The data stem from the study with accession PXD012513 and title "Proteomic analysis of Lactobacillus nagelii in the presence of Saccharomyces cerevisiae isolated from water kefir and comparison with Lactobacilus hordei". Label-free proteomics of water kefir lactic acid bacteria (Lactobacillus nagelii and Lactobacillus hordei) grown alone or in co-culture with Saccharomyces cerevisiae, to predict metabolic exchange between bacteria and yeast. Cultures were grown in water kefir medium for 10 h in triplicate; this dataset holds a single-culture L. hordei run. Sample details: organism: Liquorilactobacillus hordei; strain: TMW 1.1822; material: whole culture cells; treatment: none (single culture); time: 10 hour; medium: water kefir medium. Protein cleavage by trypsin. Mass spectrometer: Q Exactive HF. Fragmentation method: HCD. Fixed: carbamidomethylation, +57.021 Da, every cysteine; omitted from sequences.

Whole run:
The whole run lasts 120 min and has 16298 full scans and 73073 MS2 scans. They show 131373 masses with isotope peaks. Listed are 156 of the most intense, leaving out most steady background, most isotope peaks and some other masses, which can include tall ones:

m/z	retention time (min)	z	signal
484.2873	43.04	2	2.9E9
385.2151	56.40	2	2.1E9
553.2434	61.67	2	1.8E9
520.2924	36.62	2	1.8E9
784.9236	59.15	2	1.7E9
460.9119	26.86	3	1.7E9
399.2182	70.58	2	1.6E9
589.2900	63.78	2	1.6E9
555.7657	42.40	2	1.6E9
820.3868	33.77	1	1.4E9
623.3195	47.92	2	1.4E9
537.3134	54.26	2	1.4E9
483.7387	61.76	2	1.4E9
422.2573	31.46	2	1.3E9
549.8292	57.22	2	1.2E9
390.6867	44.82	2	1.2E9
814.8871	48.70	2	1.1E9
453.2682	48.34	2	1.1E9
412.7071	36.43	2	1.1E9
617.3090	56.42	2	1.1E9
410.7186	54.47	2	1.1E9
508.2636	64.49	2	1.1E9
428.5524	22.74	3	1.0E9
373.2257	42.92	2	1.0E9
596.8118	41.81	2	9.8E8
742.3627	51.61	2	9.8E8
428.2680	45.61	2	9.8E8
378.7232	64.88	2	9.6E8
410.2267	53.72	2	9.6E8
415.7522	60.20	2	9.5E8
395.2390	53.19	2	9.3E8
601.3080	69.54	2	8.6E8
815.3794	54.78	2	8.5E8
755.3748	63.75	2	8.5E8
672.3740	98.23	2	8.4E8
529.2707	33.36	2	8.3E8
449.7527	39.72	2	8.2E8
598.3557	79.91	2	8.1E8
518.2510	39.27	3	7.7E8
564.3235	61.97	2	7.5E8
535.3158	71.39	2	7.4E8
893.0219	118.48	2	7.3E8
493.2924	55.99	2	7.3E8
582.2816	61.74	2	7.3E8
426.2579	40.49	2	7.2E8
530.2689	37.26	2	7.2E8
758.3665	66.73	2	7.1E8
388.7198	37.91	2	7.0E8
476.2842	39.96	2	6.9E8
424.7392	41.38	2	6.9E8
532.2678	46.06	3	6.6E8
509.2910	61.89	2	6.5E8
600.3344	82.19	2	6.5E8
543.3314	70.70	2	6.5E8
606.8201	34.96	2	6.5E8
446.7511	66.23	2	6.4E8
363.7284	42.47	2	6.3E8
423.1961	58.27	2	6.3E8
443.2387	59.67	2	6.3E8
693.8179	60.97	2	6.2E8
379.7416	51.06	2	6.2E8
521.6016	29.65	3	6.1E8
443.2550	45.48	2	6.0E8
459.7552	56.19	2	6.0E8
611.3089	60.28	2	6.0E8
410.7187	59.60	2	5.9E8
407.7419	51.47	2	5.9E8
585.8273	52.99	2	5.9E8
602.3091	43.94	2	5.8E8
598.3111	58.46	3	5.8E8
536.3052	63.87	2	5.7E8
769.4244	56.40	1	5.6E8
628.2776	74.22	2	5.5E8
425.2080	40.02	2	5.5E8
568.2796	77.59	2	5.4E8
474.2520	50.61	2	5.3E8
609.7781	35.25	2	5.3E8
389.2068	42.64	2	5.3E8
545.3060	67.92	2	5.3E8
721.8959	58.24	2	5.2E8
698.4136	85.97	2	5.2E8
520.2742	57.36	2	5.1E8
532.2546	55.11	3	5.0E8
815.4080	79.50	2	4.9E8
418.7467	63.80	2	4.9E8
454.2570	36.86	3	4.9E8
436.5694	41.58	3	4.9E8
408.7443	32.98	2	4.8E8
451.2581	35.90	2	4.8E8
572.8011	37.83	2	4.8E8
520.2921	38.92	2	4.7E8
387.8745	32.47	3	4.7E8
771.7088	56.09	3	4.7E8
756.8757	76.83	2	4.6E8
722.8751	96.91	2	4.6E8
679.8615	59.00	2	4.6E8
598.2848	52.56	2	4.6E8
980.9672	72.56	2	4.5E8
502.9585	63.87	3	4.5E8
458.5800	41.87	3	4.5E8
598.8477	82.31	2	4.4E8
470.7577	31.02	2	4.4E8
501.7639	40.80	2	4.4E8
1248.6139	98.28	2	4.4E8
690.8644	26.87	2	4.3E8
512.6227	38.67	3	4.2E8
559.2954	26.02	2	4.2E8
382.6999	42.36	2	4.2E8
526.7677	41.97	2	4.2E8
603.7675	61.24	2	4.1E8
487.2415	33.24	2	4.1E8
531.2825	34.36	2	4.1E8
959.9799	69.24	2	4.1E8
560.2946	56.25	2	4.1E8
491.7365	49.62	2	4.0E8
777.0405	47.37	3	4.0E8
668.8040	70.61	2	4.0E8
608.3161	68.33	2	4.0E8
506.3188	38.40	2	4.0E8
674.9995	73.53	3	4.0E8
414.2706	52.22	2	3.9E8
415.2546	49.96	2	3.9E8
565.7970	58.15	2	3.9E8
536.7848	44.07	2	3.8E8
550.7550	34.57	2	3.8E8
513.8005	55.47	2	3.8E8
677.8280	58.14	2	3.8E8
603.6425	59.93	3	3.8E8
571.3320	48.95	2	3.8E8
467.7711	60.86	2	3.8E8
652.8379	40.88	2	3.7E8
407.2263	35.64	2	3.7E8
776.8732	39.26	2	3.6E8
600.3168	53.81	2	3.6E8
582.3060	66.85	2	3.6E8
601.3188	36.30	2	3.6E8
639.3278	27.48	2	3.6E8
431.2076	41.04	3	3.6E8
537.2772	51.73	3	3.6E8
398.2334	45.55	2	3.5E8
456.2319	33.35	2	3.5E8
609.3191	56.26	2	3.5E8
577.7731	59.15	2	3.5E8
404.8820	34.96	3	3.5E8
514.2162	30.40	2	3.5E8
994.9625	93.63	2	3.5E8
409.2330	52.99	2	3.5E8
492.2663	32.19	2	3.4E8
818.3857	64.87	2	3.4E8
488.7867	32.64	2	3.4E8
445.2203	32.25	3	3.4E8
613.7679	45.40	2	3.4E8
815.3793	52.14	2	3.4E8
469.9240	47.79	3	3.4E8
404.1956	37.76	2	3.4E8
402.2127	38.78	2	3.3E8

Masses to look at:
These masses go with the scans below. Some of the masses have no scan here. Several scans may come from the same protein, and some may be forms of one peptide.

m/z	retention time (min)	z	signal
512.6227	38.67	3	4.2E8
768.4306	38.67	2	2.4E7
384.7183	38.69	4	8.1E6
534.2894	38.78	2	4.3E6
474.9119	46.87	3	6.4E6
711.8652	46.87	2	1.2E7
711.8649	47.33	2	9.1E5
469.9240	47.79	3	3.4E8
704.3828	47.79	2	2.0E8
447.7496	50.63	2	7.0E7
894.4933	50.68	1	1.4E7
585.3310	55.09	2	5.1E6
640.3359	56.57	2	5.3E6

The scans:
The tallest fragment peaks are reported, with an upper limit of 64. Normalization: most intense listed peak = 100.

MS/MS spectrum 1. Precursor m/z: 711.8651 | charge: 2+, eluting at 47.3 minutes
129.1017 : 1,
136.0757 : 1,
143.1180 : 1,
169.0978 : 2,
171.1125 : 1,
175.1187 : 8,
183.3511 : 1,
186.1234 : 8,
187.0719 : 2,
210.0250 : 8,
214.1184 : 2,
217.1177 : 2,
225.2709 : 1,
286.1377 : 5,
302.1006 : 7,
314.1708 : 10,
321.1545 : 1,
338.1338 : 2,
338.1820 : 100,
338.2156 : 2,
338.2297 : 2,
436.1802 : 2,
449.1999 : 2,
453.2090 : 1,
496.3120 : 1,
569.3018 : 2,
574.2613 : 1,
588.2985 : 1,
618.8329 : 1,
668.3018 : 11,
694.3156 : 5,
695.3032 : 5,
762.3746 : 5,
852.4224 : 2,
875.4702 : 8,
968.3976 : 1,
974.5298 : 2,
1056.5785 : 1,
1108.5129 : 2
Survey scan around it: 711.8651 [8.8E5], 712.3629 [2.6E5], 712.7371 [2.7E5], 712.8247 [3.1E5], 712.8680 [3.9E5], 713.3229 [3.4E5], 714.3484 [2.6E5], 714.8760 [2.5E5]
Peak annotations:
175.12,y1 +R
762.37,y7
875.47,y8 +L
974.53,y9 +V
569.30,y10^2 +Y
618.83,y11^2 +V
187.07,b2 +GE
286.14,b3 +V
449.20,b4 +Y
136.08,immonium Y
Best candidate: GEVYVLSKEEGGR, near certain, 99%

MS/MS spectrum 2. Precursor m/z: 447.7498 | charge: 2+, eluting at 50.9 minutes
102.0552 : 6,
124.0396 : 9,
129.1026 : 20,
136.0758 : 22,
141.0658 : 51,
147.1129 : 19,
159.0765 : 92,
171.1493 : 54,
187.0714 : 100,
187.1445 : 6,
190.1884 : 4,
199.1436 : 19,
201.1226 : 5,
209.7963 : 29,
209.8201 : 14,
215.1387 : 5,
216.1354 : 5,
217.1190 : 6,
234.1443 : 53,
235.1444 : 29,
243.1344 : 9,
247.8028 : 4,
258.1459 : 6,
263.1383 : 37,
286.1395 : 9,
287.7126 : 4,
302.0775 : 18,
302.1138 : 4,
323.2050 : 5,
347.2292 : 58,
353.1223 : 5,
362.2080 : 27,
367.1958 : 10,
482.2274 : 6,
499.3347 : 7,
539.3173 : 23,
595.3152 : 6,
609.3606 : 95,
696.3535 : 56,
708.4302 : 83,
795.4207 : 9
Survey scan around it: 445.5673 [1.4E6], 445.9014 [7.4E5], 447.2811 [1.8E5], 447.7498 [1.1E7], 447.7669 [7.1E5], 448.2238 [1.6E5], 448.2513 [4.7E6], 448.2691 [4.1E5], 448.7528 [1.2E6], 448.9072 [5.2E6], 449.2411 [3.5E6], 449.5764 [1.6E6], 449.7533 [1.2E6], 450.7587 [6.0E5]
Compared with scan 1, the neutral mass is about 528.23 Da lighter. The peaks in common include that scan's b2 and b3. Shifted by that mass: that scan's y7 to 234.14 (y2 here).
Peak annotations:
147.11,y1 +K
234.14,y2 +S
347.23,y3 +L
609.36,y5 +YV
708.43,y6 +V
187.07,b2 +GE
286.14,b3 +V
129.10,y1-18
216.14,y2-18
217.12,y2-17
215.14,y4-17^2
159.08,a2
258.15,a3
201.12,int LS
235.14,int VY-28
263.14,int VY
362.21,int VYV
102.06,immonium E
136.08,immonium Y
Best candidate: GEVYVLSK, near certain, 99%

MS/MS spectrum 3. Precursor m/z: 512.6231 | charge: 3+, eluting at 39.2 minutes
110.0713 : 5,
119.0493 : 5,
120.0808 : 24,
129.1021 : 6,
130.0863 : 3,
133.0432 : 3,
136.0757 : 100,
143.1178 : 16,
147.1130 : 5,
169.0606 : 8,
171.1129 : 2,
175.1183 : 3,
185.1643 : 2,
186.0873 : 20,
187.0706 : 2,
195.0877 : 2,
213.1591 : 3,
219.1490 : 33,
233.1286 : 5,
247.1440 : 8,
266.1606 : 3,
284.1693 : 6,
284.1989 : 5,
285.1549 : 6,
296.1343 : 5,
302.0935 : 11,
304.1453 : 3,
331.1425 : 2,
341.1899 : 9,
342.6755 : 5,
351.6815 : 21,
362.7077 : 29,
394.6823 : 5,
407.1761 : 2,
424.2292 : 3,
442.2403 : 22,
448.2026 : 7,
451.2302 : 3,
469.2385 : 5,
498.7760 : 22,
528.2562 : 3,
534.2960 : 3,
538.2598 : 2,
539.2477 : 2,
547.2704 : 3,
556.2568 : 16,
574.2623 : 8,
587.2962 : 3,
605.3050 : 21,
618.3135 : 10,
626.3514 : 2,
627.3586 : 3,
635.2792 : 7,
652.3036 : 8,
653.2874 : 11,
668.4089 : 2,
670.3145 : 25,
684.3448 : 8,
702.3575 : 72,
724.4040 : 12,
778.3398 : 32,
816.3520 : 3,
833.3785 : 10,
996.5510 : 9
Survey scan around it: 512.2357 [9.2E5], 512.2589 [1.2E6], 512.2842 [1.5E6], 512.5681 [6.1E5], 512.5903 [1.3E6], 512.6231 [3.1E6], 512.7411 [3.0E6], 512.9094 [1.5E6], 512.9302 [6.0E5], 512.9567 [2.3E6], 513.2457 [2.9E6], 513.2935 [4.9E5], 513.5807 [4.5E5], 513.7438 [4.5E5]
Peak annotations:
147.11,y1 +K
996.55,y9
498.78,y9^2
534.30,y10^2 +A
626.35,y12^2 +LA
186.09,b2 +GQ
285.15,b3 +V
129.10,y1-18
130.09,y1-17
169.06,b2-17
110.07,immonium H
Best candidate: GQVLAAPGSIETHKK, very likely, 90%

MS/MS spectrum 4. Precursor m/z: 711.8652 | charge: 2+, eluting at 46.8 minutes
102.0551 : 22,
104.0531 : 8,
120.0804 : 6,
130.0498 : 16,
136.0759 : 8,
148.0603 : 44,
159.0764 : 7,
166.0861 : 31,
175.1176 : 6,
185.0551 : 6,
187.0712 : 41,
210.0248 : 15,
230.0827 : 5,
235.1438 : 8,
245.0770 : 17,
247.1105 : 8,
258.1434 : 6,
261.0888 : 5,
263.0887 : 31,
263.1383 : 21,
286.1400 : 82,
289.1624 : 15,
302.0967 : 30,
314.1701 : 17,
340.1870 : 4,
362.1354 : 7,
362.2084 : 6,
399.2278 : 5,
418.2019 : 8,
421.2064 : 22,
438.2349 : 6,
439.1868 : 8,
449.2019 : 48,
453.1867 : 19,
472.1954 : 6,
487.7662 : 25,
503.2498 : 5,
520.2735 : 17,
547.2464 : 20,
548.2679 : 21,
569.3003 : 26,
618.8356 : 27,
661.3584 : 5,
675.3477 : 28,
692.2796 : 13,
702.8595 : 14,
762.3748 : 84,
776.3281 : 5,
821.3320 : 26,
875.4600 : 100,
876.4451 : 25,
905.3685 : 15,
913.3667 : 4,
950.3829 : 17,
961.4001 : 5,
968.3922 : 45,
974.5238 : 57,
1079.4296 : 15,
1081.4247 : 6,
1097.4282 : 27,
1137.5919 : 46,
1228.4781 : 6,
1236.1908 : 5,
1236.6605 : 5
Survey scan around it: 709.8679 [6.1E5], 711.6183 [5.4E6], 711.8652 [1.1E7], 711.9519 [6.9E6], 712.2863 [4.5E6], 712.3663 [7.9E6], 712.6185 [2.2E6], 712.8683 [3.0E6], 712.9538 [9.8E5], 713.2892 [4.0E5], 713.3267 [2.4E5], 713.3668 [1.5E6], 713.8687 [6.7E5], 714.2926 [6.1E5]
The same precursor as scan 1 and at about the same time. The peaks in common include that scan's b3, b4, y1, y7, y8, y9, y10^2 and y11^2.
Peak annotations:
175.12,y1 +R
289.16,y3 +GG
418.20,y4 +E
547.25,y5 +E
675.35,y6 +K
762.37,y7 +S
875.46,y8 +L
438.23,y8^2
974.52,y9 +V
487.77,y9^2
1137.59,y10 +Y
569.30,y10^2
1236.66,y11 +V
618.84,y11^2
187.07,b2 +GE
286.14,b3 +V
449.20,b4 +Y
548.27,b5 +V
661.36,b6 +L
159.08,a2
258.14,a3
421.21,a4
520.27,a5
702.86,p-18^2
235.14,int VY-28
263.14,int VY
362.21,int VYV
102.06,immonium E
136.08,immonium Y
Best candidate: GEVYVLSKEEGGR, near certain, 99%

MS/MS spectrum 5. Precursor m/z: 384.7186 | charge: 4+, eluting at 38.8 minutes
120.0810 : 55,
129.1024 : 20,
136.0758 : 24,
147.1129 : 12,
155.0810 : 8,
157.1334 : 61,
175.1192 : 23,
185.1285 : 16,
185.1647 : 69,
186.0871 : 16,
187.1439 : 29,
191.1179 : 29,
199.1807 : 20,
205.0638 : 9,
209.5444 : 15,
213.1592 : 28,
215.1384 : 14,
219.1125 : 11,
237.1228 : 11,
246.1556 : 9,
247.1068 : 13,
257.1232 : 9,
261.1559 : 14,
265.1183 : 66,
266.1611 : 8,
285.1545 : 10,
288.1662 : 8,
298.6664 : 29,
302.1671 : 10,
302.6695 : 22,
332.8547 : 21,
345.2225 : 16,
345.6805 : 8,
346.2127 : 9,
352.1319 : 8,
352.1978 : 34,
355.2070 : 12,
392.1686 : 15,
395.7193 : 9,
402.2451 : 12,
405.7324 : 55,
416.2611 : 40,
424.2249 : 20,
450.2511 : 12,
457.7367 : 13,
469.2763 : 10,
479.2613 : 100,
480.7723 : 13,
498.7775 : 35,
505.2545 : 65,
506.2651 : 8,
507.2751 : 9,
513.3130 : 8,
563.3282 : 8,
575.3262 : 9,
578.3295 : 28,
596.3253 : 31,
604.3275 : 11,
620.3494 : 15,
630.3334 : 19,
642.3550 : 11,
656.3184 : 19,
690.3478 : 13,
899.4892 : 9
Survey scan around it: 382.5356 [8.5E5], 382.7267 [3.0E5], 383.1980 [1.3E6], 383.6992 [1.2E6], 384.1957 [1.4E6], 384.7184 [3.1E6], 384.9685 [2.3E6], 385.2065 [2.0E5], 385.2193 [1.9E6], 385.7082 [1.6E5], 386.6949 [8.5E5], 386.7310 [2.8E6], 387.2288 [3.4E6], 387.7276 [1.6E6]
The same neutral mass as scan 3, at another charge and at about the same time. Recurring here: scan 3's b2, b3, y1 and y9^2.
Peak annotations:
147.11,y1 +K
513.31,y4 +THK
642.36,y5 +E
899.49,y8 +GSI
450.25,y8^2
498.78,y9^2 +P
332.85,y9^3
186.09,b2 +GQ
285.15,b3 +V
469.28,b5 +LA
129.10,y1-18
Best candidate: GQVLAAPGSIETHKK, very likely, 90%

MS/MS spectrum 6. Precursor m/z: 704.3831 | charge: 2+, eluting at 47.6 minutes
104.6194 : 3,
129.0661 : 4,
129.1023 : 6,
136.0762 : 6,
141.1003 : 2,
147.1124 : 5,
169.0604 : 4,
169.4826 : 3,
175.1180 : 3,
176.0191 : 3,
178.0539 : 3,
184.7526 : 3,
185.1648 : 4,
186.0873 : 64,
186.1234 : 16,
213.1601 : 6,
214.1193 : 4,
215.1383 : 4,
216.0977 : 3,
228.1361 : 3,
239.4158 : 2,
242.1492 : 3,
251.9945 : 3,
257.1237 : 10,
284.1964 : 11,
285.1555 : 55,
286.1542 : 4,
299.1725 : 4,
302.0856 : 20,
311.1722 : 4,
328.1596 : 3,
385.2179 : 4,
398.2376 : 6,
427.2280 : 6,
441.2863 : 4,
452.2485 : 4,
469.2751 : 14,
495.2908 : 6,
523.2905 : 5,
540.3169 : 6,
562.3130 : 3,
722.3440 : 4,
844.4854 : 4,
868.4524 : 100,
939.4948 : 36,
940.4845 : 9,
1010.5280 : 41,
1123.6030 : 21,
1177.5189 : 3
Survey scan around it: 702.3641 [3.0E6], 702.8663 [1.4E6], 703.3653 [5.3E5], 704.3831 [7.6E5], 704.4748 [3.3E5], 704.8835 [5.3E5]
Against scan 5, this peptide measures about 128.09 Da lighter. Recurring here: that scan's b2, b3, b5 and y1. Moved by the same mass: scan 5's y4 to 385.22 (y3 here).
Peak annotations:
147.11,y1 +K
385.22,y3 +TH
868.45,y8
939.49,y9 +A
1010.53,y10 +A
1123.60,y11 +L
562.31,y11^2
186.09,b2 +GQ
285.16,b3 +V
398.24,b4 +L
469.28,b5 +A
540.32,b6 +A
129.10,y1-18
169.06,b2-17
452.25,b5-17
523.29,b6-17
185.16,int VL-28
213.16,int VL
228.14,int QV
284.20,int VLA
Best candidate: GQVLAAPGSIETHK, near certain, 99%

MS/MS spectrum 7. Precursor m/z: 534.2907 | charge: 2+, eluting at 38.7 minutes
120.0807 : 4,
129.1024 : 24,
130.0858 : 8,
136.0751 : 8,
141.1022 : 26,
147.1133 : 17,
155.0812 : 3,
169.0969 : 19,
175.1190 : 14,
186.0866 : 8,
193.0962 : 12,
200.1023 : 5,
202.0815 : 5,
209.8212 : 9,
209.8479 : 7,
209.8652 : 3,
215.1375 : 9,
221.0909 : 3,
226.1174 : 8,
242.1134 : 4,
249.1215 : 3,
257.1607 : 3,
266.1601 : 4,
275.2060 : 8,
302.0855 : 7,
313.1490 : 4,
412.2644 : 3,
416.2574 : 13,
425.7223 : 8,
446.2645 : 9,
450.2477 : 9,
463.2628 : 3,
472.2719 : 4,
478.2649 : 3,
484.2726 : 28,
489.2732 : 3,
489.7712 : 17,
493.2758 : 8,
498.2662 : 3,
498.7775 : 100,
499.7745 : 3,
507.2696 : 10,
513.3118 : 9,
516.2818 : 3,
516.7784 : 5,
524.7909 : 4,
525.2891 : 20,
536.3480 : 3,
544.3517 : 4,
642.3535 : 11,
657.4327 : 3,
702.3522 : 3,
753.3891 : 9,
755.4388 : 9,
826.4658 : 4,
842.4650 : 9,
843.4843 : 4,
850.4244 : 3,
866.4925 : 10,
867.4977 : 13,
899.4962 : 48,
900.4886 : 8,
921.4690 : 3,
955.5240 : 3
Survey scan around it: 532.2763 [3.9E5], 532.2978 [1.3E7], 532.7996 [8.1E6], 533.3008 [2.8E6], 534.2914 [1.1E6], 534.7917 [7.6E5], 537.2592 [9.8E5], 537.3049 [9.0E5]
Compared with scan 5, the neutral mass is about 468.28 Da lighter. Recurring here: scan 5's y1, y4, y5, y8, y8^2 and y9^2.
Peak annotations:
147.11,y1 +K
275.21,y2 +K
412.26,y3 +H
513.31,y4 +T
642.35,y5 +E
755.44,y6 +I
842.47,y7 +S
899.50,y8 +G
450.25,y8^2
498.78,y9^2 +P
169.10,b2 +AP
226.12,b3 +G
313.15,b4 +S
921.47,b9
129.10,y1-18
130.09,y1-17
489.77,y9-18^2
141.10,a2
525.29,p-18^2
155.08,int PG
242.11,int PGS
266.16,int HK
Best candidate: APGSIETHKK, very likely, 90%

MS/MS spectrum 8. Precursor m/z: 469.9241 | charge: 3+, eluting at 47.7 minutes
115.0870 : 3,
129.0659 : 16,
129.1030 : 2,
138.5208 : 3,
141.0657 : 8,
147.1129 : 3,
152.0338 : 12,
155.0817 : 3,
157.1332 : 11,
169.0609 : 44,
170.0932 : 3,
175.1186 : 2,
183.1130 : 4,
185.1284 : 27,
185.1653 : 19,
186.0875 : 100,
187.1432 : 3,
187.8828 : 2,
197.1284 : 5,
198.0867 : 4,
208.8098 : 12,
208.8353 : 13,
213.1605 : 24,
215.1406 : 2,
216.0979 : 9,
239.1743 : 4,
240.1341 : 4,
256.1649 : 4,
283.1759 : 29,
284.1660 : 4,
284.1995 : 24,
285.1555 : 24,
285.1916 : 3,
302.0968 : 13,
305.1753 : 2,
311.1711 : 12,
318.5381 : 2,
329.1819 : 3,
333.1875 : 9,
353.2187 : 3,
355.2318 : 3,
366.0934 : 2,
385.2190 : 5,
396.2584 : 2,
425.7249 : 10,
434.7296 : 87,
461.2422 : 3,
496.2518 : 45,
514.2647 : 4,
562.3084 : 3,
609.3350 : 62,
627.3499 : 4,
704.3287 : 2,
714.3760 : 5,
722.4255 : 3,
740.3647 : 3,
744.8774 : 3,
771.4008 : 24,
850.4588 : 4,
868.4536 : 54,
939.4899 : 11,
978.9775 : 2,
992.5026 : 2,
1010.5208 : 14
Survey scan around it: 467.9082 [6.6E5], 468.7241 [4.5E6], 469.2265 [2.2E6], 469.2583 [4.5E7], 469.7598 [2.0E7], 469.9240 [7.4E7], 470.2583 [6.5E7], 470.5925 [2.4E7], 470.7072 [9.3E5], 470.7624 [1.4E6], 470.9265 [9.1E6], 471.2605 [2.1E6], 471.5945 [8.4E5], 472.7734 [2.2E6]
Same neutral mass as scan 6, in a different charge state and at about the same time. Shared peaks include that scan's b2, b3, y1, y3, y8, y9, y10 and y11^2.
Peak annotations:
147.11,y1 +K
385.22,y3 +TH
514.26,y4 +E
627.35,y5 +I
714.38,y6 +S
771.40,y7 +G
868.45,y8 +P
434.73,y8^2
939.49,y9 +A
1010.52,y10 +A
562.31,y11^2 +L
186.09,b2 +GQ
285.16,b3 +V
129.10,y1-18
496.25,y4-18
609.34,y5-18
305.18,y5-18^2
425.72,y8-18^2
461.24,y9-18^2
169.06,b2-17
155.08,int PG
157.13,int LA-28
185.13,int LA
185.17,int VL-28
213.16,int VL
240.13,int AAP
256.16,int LAA
284.20,int VLA
353.22,int LAAP
355.23,int VLAA
Best candidate: GQVLAAPGSIETHK, near certain, 99%

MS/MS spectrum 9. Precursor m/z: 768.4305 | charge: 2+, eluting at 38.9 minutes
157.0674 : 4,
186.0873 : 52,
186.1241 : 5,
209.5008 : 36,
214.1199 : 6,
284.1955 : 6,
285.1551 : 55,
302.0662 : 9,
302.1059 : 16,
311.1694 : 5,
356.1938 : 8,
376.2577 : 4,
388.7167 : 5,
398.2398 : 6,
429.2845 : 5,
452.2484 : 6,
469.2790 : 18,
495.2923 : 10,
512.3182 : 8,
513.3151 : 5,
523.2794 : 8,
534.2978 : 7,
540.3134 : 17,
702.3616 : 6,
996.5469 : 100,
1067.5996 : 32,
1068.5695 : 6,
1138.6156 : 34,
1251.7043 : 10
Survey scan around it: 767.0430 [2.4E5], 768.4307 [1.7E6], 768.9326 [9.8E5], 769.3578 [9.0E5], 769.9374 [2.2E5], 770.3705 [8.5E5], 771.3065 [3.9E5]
The same neutral mass as scan 3, in a different charge state and at about the same time. Recurring here: scan 3's b2, b3, y9 and y10^2.
Peak annotations:
513.32,y4
996.55,y9
534.30,y10^2 +A
1138.62,y11 +A
1251.70,y12 +L
186.09,b2 +GQ
285.16,b3 +V
398.24,b4 +L
469.28,b5 +A
540.31,b6 +A
452.25,b5-17
512.32,a6
284.20,int VLA
Best candidate: GQVLAAPGSIETHKK, very likely, 90%

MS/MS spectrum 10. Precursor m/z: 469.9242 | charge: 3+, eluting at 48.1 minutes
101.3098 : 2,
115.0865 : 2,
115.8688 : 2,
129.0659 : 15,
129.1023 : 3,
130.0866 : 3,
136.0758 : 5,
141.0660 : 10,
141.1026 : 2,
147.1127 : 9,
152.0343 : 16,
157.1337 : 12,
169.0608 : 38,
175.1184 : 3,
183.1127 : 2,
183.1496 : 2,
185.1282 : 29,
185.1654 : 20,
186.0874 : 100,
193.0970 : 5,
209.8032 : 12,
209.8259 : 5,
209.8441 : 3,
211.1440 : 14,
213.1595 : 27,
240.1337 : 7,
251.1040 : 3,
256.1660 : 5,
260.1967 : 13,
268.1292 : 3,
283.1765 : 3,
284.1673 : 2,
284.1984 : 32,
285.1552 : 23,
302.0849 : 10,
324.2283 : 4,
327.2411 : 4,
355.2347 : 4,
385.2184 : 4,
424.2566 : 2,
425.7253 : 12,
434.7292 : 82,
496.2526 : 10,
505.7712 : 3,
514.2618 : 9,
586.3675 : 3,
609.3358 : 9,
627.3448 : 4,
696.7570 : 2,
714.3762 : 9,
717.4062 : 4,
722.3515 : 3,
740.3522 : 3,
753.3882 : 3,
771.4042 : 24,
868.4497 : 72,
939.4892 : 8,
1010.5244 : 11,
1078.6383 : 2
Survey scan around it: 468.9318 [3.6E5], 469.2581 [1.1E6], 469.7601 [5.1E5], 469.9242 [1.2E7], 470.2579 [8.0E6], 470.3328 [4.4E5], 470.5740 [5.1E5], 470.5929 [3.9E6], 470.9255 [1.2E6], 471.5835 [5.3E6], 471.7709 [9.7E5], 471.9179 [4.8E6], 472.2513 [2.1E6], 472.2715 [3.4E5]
The same precursor as scan 8 and at about the same time. Shared peaks include that scan's y4, y5, y6, y7, y8, y8^2, y9 and y10.
Peak annotations:
147.11,y1 +K
385.22,y3 +TH
514.26,y4 +E
627.34,y5 +I
714.38,y6 +S
771.40,y7 +G
868.45,y8 +P
434.73,y8^2
939.49,y9 +A
1010.52,y10 +A
505.77,y10^2
186.09,b2 +GQ
285.16,b3 +V
129.10,y1-18
130.09,y1-17
496.25,y4-18
609.34,y5-18
753.39,y7-18
425.73,y8-18^2
169.06,b2-17
268.13,b3-17
157.13,int LA-28
185.13,int LA
185.17,int VL-28
213.16,int VL
240.13,int AAP
256.17,int LAA
284.20,int VLA
355.23,int VLAA
Best candidate: GQVLAAPGSIETHK, near certain, 99%

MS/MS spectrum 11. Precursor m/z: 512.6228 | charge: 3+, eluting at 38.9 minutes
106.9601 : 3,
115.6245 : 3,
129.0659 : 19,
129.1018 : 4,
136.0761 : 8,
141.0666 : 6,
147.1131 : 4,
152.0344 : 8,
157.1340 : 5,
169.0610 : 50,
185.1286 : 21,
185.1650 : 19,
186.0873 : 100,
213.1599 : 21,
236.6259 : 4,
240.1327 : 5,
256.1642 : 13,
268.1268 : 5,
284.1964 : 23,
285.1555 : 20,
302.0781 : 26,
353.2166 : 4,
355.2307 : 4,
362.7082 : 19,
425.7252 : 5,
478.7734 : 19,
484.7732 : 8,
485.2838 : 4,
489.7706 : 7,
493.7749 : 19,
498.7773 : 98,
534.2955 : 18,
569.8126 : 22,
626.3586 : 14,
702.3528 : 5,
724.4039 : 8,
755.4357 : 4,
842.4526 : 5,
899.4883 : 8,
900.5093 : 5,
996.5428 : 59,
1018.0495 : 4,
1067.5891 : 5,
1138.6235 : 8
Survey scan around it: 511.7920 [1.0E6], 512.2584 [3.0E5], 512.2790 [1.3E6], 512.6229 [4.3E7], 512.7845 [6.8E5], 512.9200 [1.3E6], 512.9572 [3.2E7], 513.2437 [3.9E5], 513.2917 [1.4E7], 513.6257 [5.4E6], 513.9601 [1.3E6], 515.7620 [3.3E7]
Same neutral mass as scan 9, in a different charge state and at about the same time. The peaks in common include scan 9's b2, b3, y9, y10^2 and y11.
Peak annotations:
147.11,y1 +K
755.44,y6
899.49,y8 +GS
996.54,y9 +P
498.78,y9^2
1067.59,y10 +A
534.30,y10^2
1138.62,y11 +A
569.81,y11^2
626.36,y12^2 +L
186.09,b2 +GQ
285.16,b3 +V
129.10,y1-18
489.77,y9-18^2
169.06,b2-17
268.13,b3-17
157.13,int LA-28
185.13,int LA
185.17,int VL-28
213.16,int VL
240.13,int AAP
256.16,int LAA
284.20,int VLA
353.22,int LAAP
Best candidate: GQVLAAPGSIETHKK, near certain, 99%

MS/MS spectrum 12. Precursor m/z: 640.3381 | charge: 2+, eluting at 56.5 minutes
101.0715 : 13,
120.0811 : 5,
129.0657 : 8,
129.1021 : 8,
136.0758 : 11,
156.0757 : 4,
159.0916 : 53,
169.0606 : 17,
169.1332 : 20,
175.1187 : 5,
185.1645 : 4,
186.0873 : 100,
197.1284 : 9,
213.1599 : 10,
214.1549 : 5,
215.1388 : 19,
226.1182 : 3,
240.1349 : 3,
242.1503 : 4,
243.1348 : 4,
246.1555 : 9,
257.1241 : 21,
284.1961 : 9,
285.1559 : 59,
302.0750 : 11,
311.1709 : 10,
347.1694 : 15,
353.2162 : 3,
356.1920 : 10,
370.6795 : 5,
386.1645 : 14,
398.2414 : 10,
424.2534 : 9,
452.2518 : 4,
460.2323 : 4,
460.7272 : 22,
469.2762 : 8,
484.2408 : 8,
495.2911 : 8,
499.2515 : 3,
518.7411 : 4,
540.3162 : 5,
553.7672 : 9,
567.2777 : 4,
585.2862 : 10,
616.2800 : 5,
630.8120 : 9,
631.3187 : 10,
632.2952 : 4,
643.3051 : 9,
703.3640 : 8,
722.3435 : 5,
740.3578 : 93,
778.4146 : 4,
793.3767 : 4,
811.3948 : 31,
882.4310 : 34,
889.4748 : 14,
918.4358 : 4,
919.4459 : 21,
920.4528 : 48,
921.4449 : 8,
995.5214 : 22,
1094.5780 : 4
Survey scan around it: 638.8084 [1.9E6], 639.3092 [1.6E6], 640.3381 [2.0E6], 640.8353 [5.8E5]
Relative to scan 8, this peptide measures about 128.09 Da lighter. Recurring here: scan 8's b2 and b3. Shifted by that mass, divided by the ion's charge: scan 8's y3 to 257.12 (y2 here), y5 to 499.25 (y4 here), y7 to 643.31 (y6 here), y8 to 740.36 (y7 here), y8^2 to 370.68 (y7^2 here).
Peak annotations:
156.08,y1 +H
257.12,y2 +T
386.16,y3 +E
499.25,y4 +I
643.31,y6 +GS
740.36,y7 +P
370.68,y7^2
811.39,y8 +A
882.43,y9 +A
995.52,y10 +L
1094.58,y11 +V
186.09,b2 +GQ
285.16,b3 +V
398.24,b4 +L
469.28,b5 +A
540.32,b6 +A
722.34,y7-18
793.38,y8-18
169.06,b2-17
452.25,b5-17
185.16,int VL-28
213.16,int VL
215.14,int IE-28
226.12,int APG
240.13,int AAP
243.13,int IE
284.20,int VLA
353.22,int LAAP
484.24,int PGSIE
585.29,int PGSIET
101.07,immonium Q
Best candidate: GQVLAAPGSIETH, near certain, 99%

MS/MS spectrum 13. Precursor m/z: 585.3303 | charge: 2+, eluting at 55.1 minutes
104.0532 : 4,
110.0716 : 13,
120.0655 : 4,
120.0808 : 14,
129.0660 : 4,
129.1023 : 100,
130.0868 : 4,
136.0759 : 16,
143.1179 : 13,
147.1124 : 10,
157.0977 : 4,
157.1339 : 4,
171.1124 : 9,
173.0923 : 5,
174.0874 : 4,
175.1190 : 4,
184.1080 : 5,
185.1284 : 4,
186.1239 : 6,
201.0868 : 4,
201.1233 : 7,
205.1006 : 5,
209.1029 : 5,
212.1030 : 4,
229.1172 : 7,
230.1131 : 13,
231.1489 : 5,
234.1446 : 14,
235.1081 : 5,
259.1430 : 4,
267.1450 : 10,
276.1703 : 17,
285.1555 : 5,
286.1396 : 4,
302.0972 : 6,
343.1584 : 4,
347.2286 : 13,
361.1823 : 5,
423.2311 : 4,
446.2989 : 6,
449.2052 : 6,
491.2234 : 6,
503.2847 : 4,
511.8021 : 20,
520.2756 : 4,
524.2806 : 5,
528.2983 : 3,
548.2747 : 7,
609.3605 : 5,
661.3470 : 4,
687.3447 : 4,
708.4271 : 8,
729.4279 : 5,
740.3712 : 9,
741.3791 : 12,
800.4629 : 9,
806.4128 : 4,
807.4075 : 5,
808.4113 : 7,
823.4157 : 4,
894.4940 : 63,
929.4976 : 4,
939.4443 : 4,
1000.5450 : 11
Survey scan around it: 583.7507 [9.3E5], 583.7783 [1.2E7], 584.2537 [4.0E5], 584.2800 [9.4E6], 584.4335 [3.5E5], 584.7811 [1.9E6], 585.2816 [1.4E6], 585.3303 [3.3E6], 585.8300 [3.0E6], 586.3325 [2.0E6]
Compared with scan 2, the neutral mass is about 275.16 Da heavier. The peaks in common include scan 2's y1, y2, y3, y5 and y6.
Peak annotations:
147.11,y1 +K
234.14,y2 +S
347.23,y3 +L
446.30,y4 +V
609.36,y5 +Y
708.43,y6 +V
894.49,y8 +GE
511.80,y9^2 +K
276.17,b2 +FK
129.10,y1-18
130.09,y1-17
503.28,y9-17^2
259.14,b2-17
806.41,b7-17
286.14,int GEV
449.21,int GEVY
120.08,immonium F
136.08,immonium Y
Best candidate: FKGEVYVLSK, near certain, 99%

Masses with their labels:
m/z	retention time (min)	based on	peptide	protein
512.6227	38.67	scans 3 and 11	GQVLAAPGSIETHKK	tuf
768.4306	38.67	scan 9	GQVLAAPGSIETHKK	tuf
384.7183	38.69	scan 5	GQVLAAPGSIETHKK	tuf
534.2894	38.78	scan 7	APGSIETHKK	tuf
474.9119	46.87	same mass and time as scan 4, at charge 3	GEVYVLSKEEGGR	tuf
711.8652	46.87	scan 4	GEVYVLSKEEGGR	tuf
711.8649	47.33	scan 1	GEVYVLSKEEGGR	tuf
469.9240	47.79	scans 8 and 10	GQVLAAPGSIETHK	tuf
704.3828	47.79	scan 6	GQVLAAPGSIETHK	tuf
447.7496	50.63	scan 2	GEVYVLSK	tuf
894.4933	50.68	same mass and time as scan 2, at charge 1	GEVYVLSK	tuf
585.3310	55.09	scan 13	FKGEVYVLSK	tuf
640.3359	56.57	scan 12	GQVLAAPGSIETH	tuf

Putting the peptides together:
- Scans 1, 2, 3, 4, 5, 6, 7, 8, 9, 10, 11, 12 and 13: 7 peptides of Elongation factor Tu (tuf, A0A3S6QPR2, Liquorilactobacillus hordei). These scans cover residues 291-320 of its 395 residues.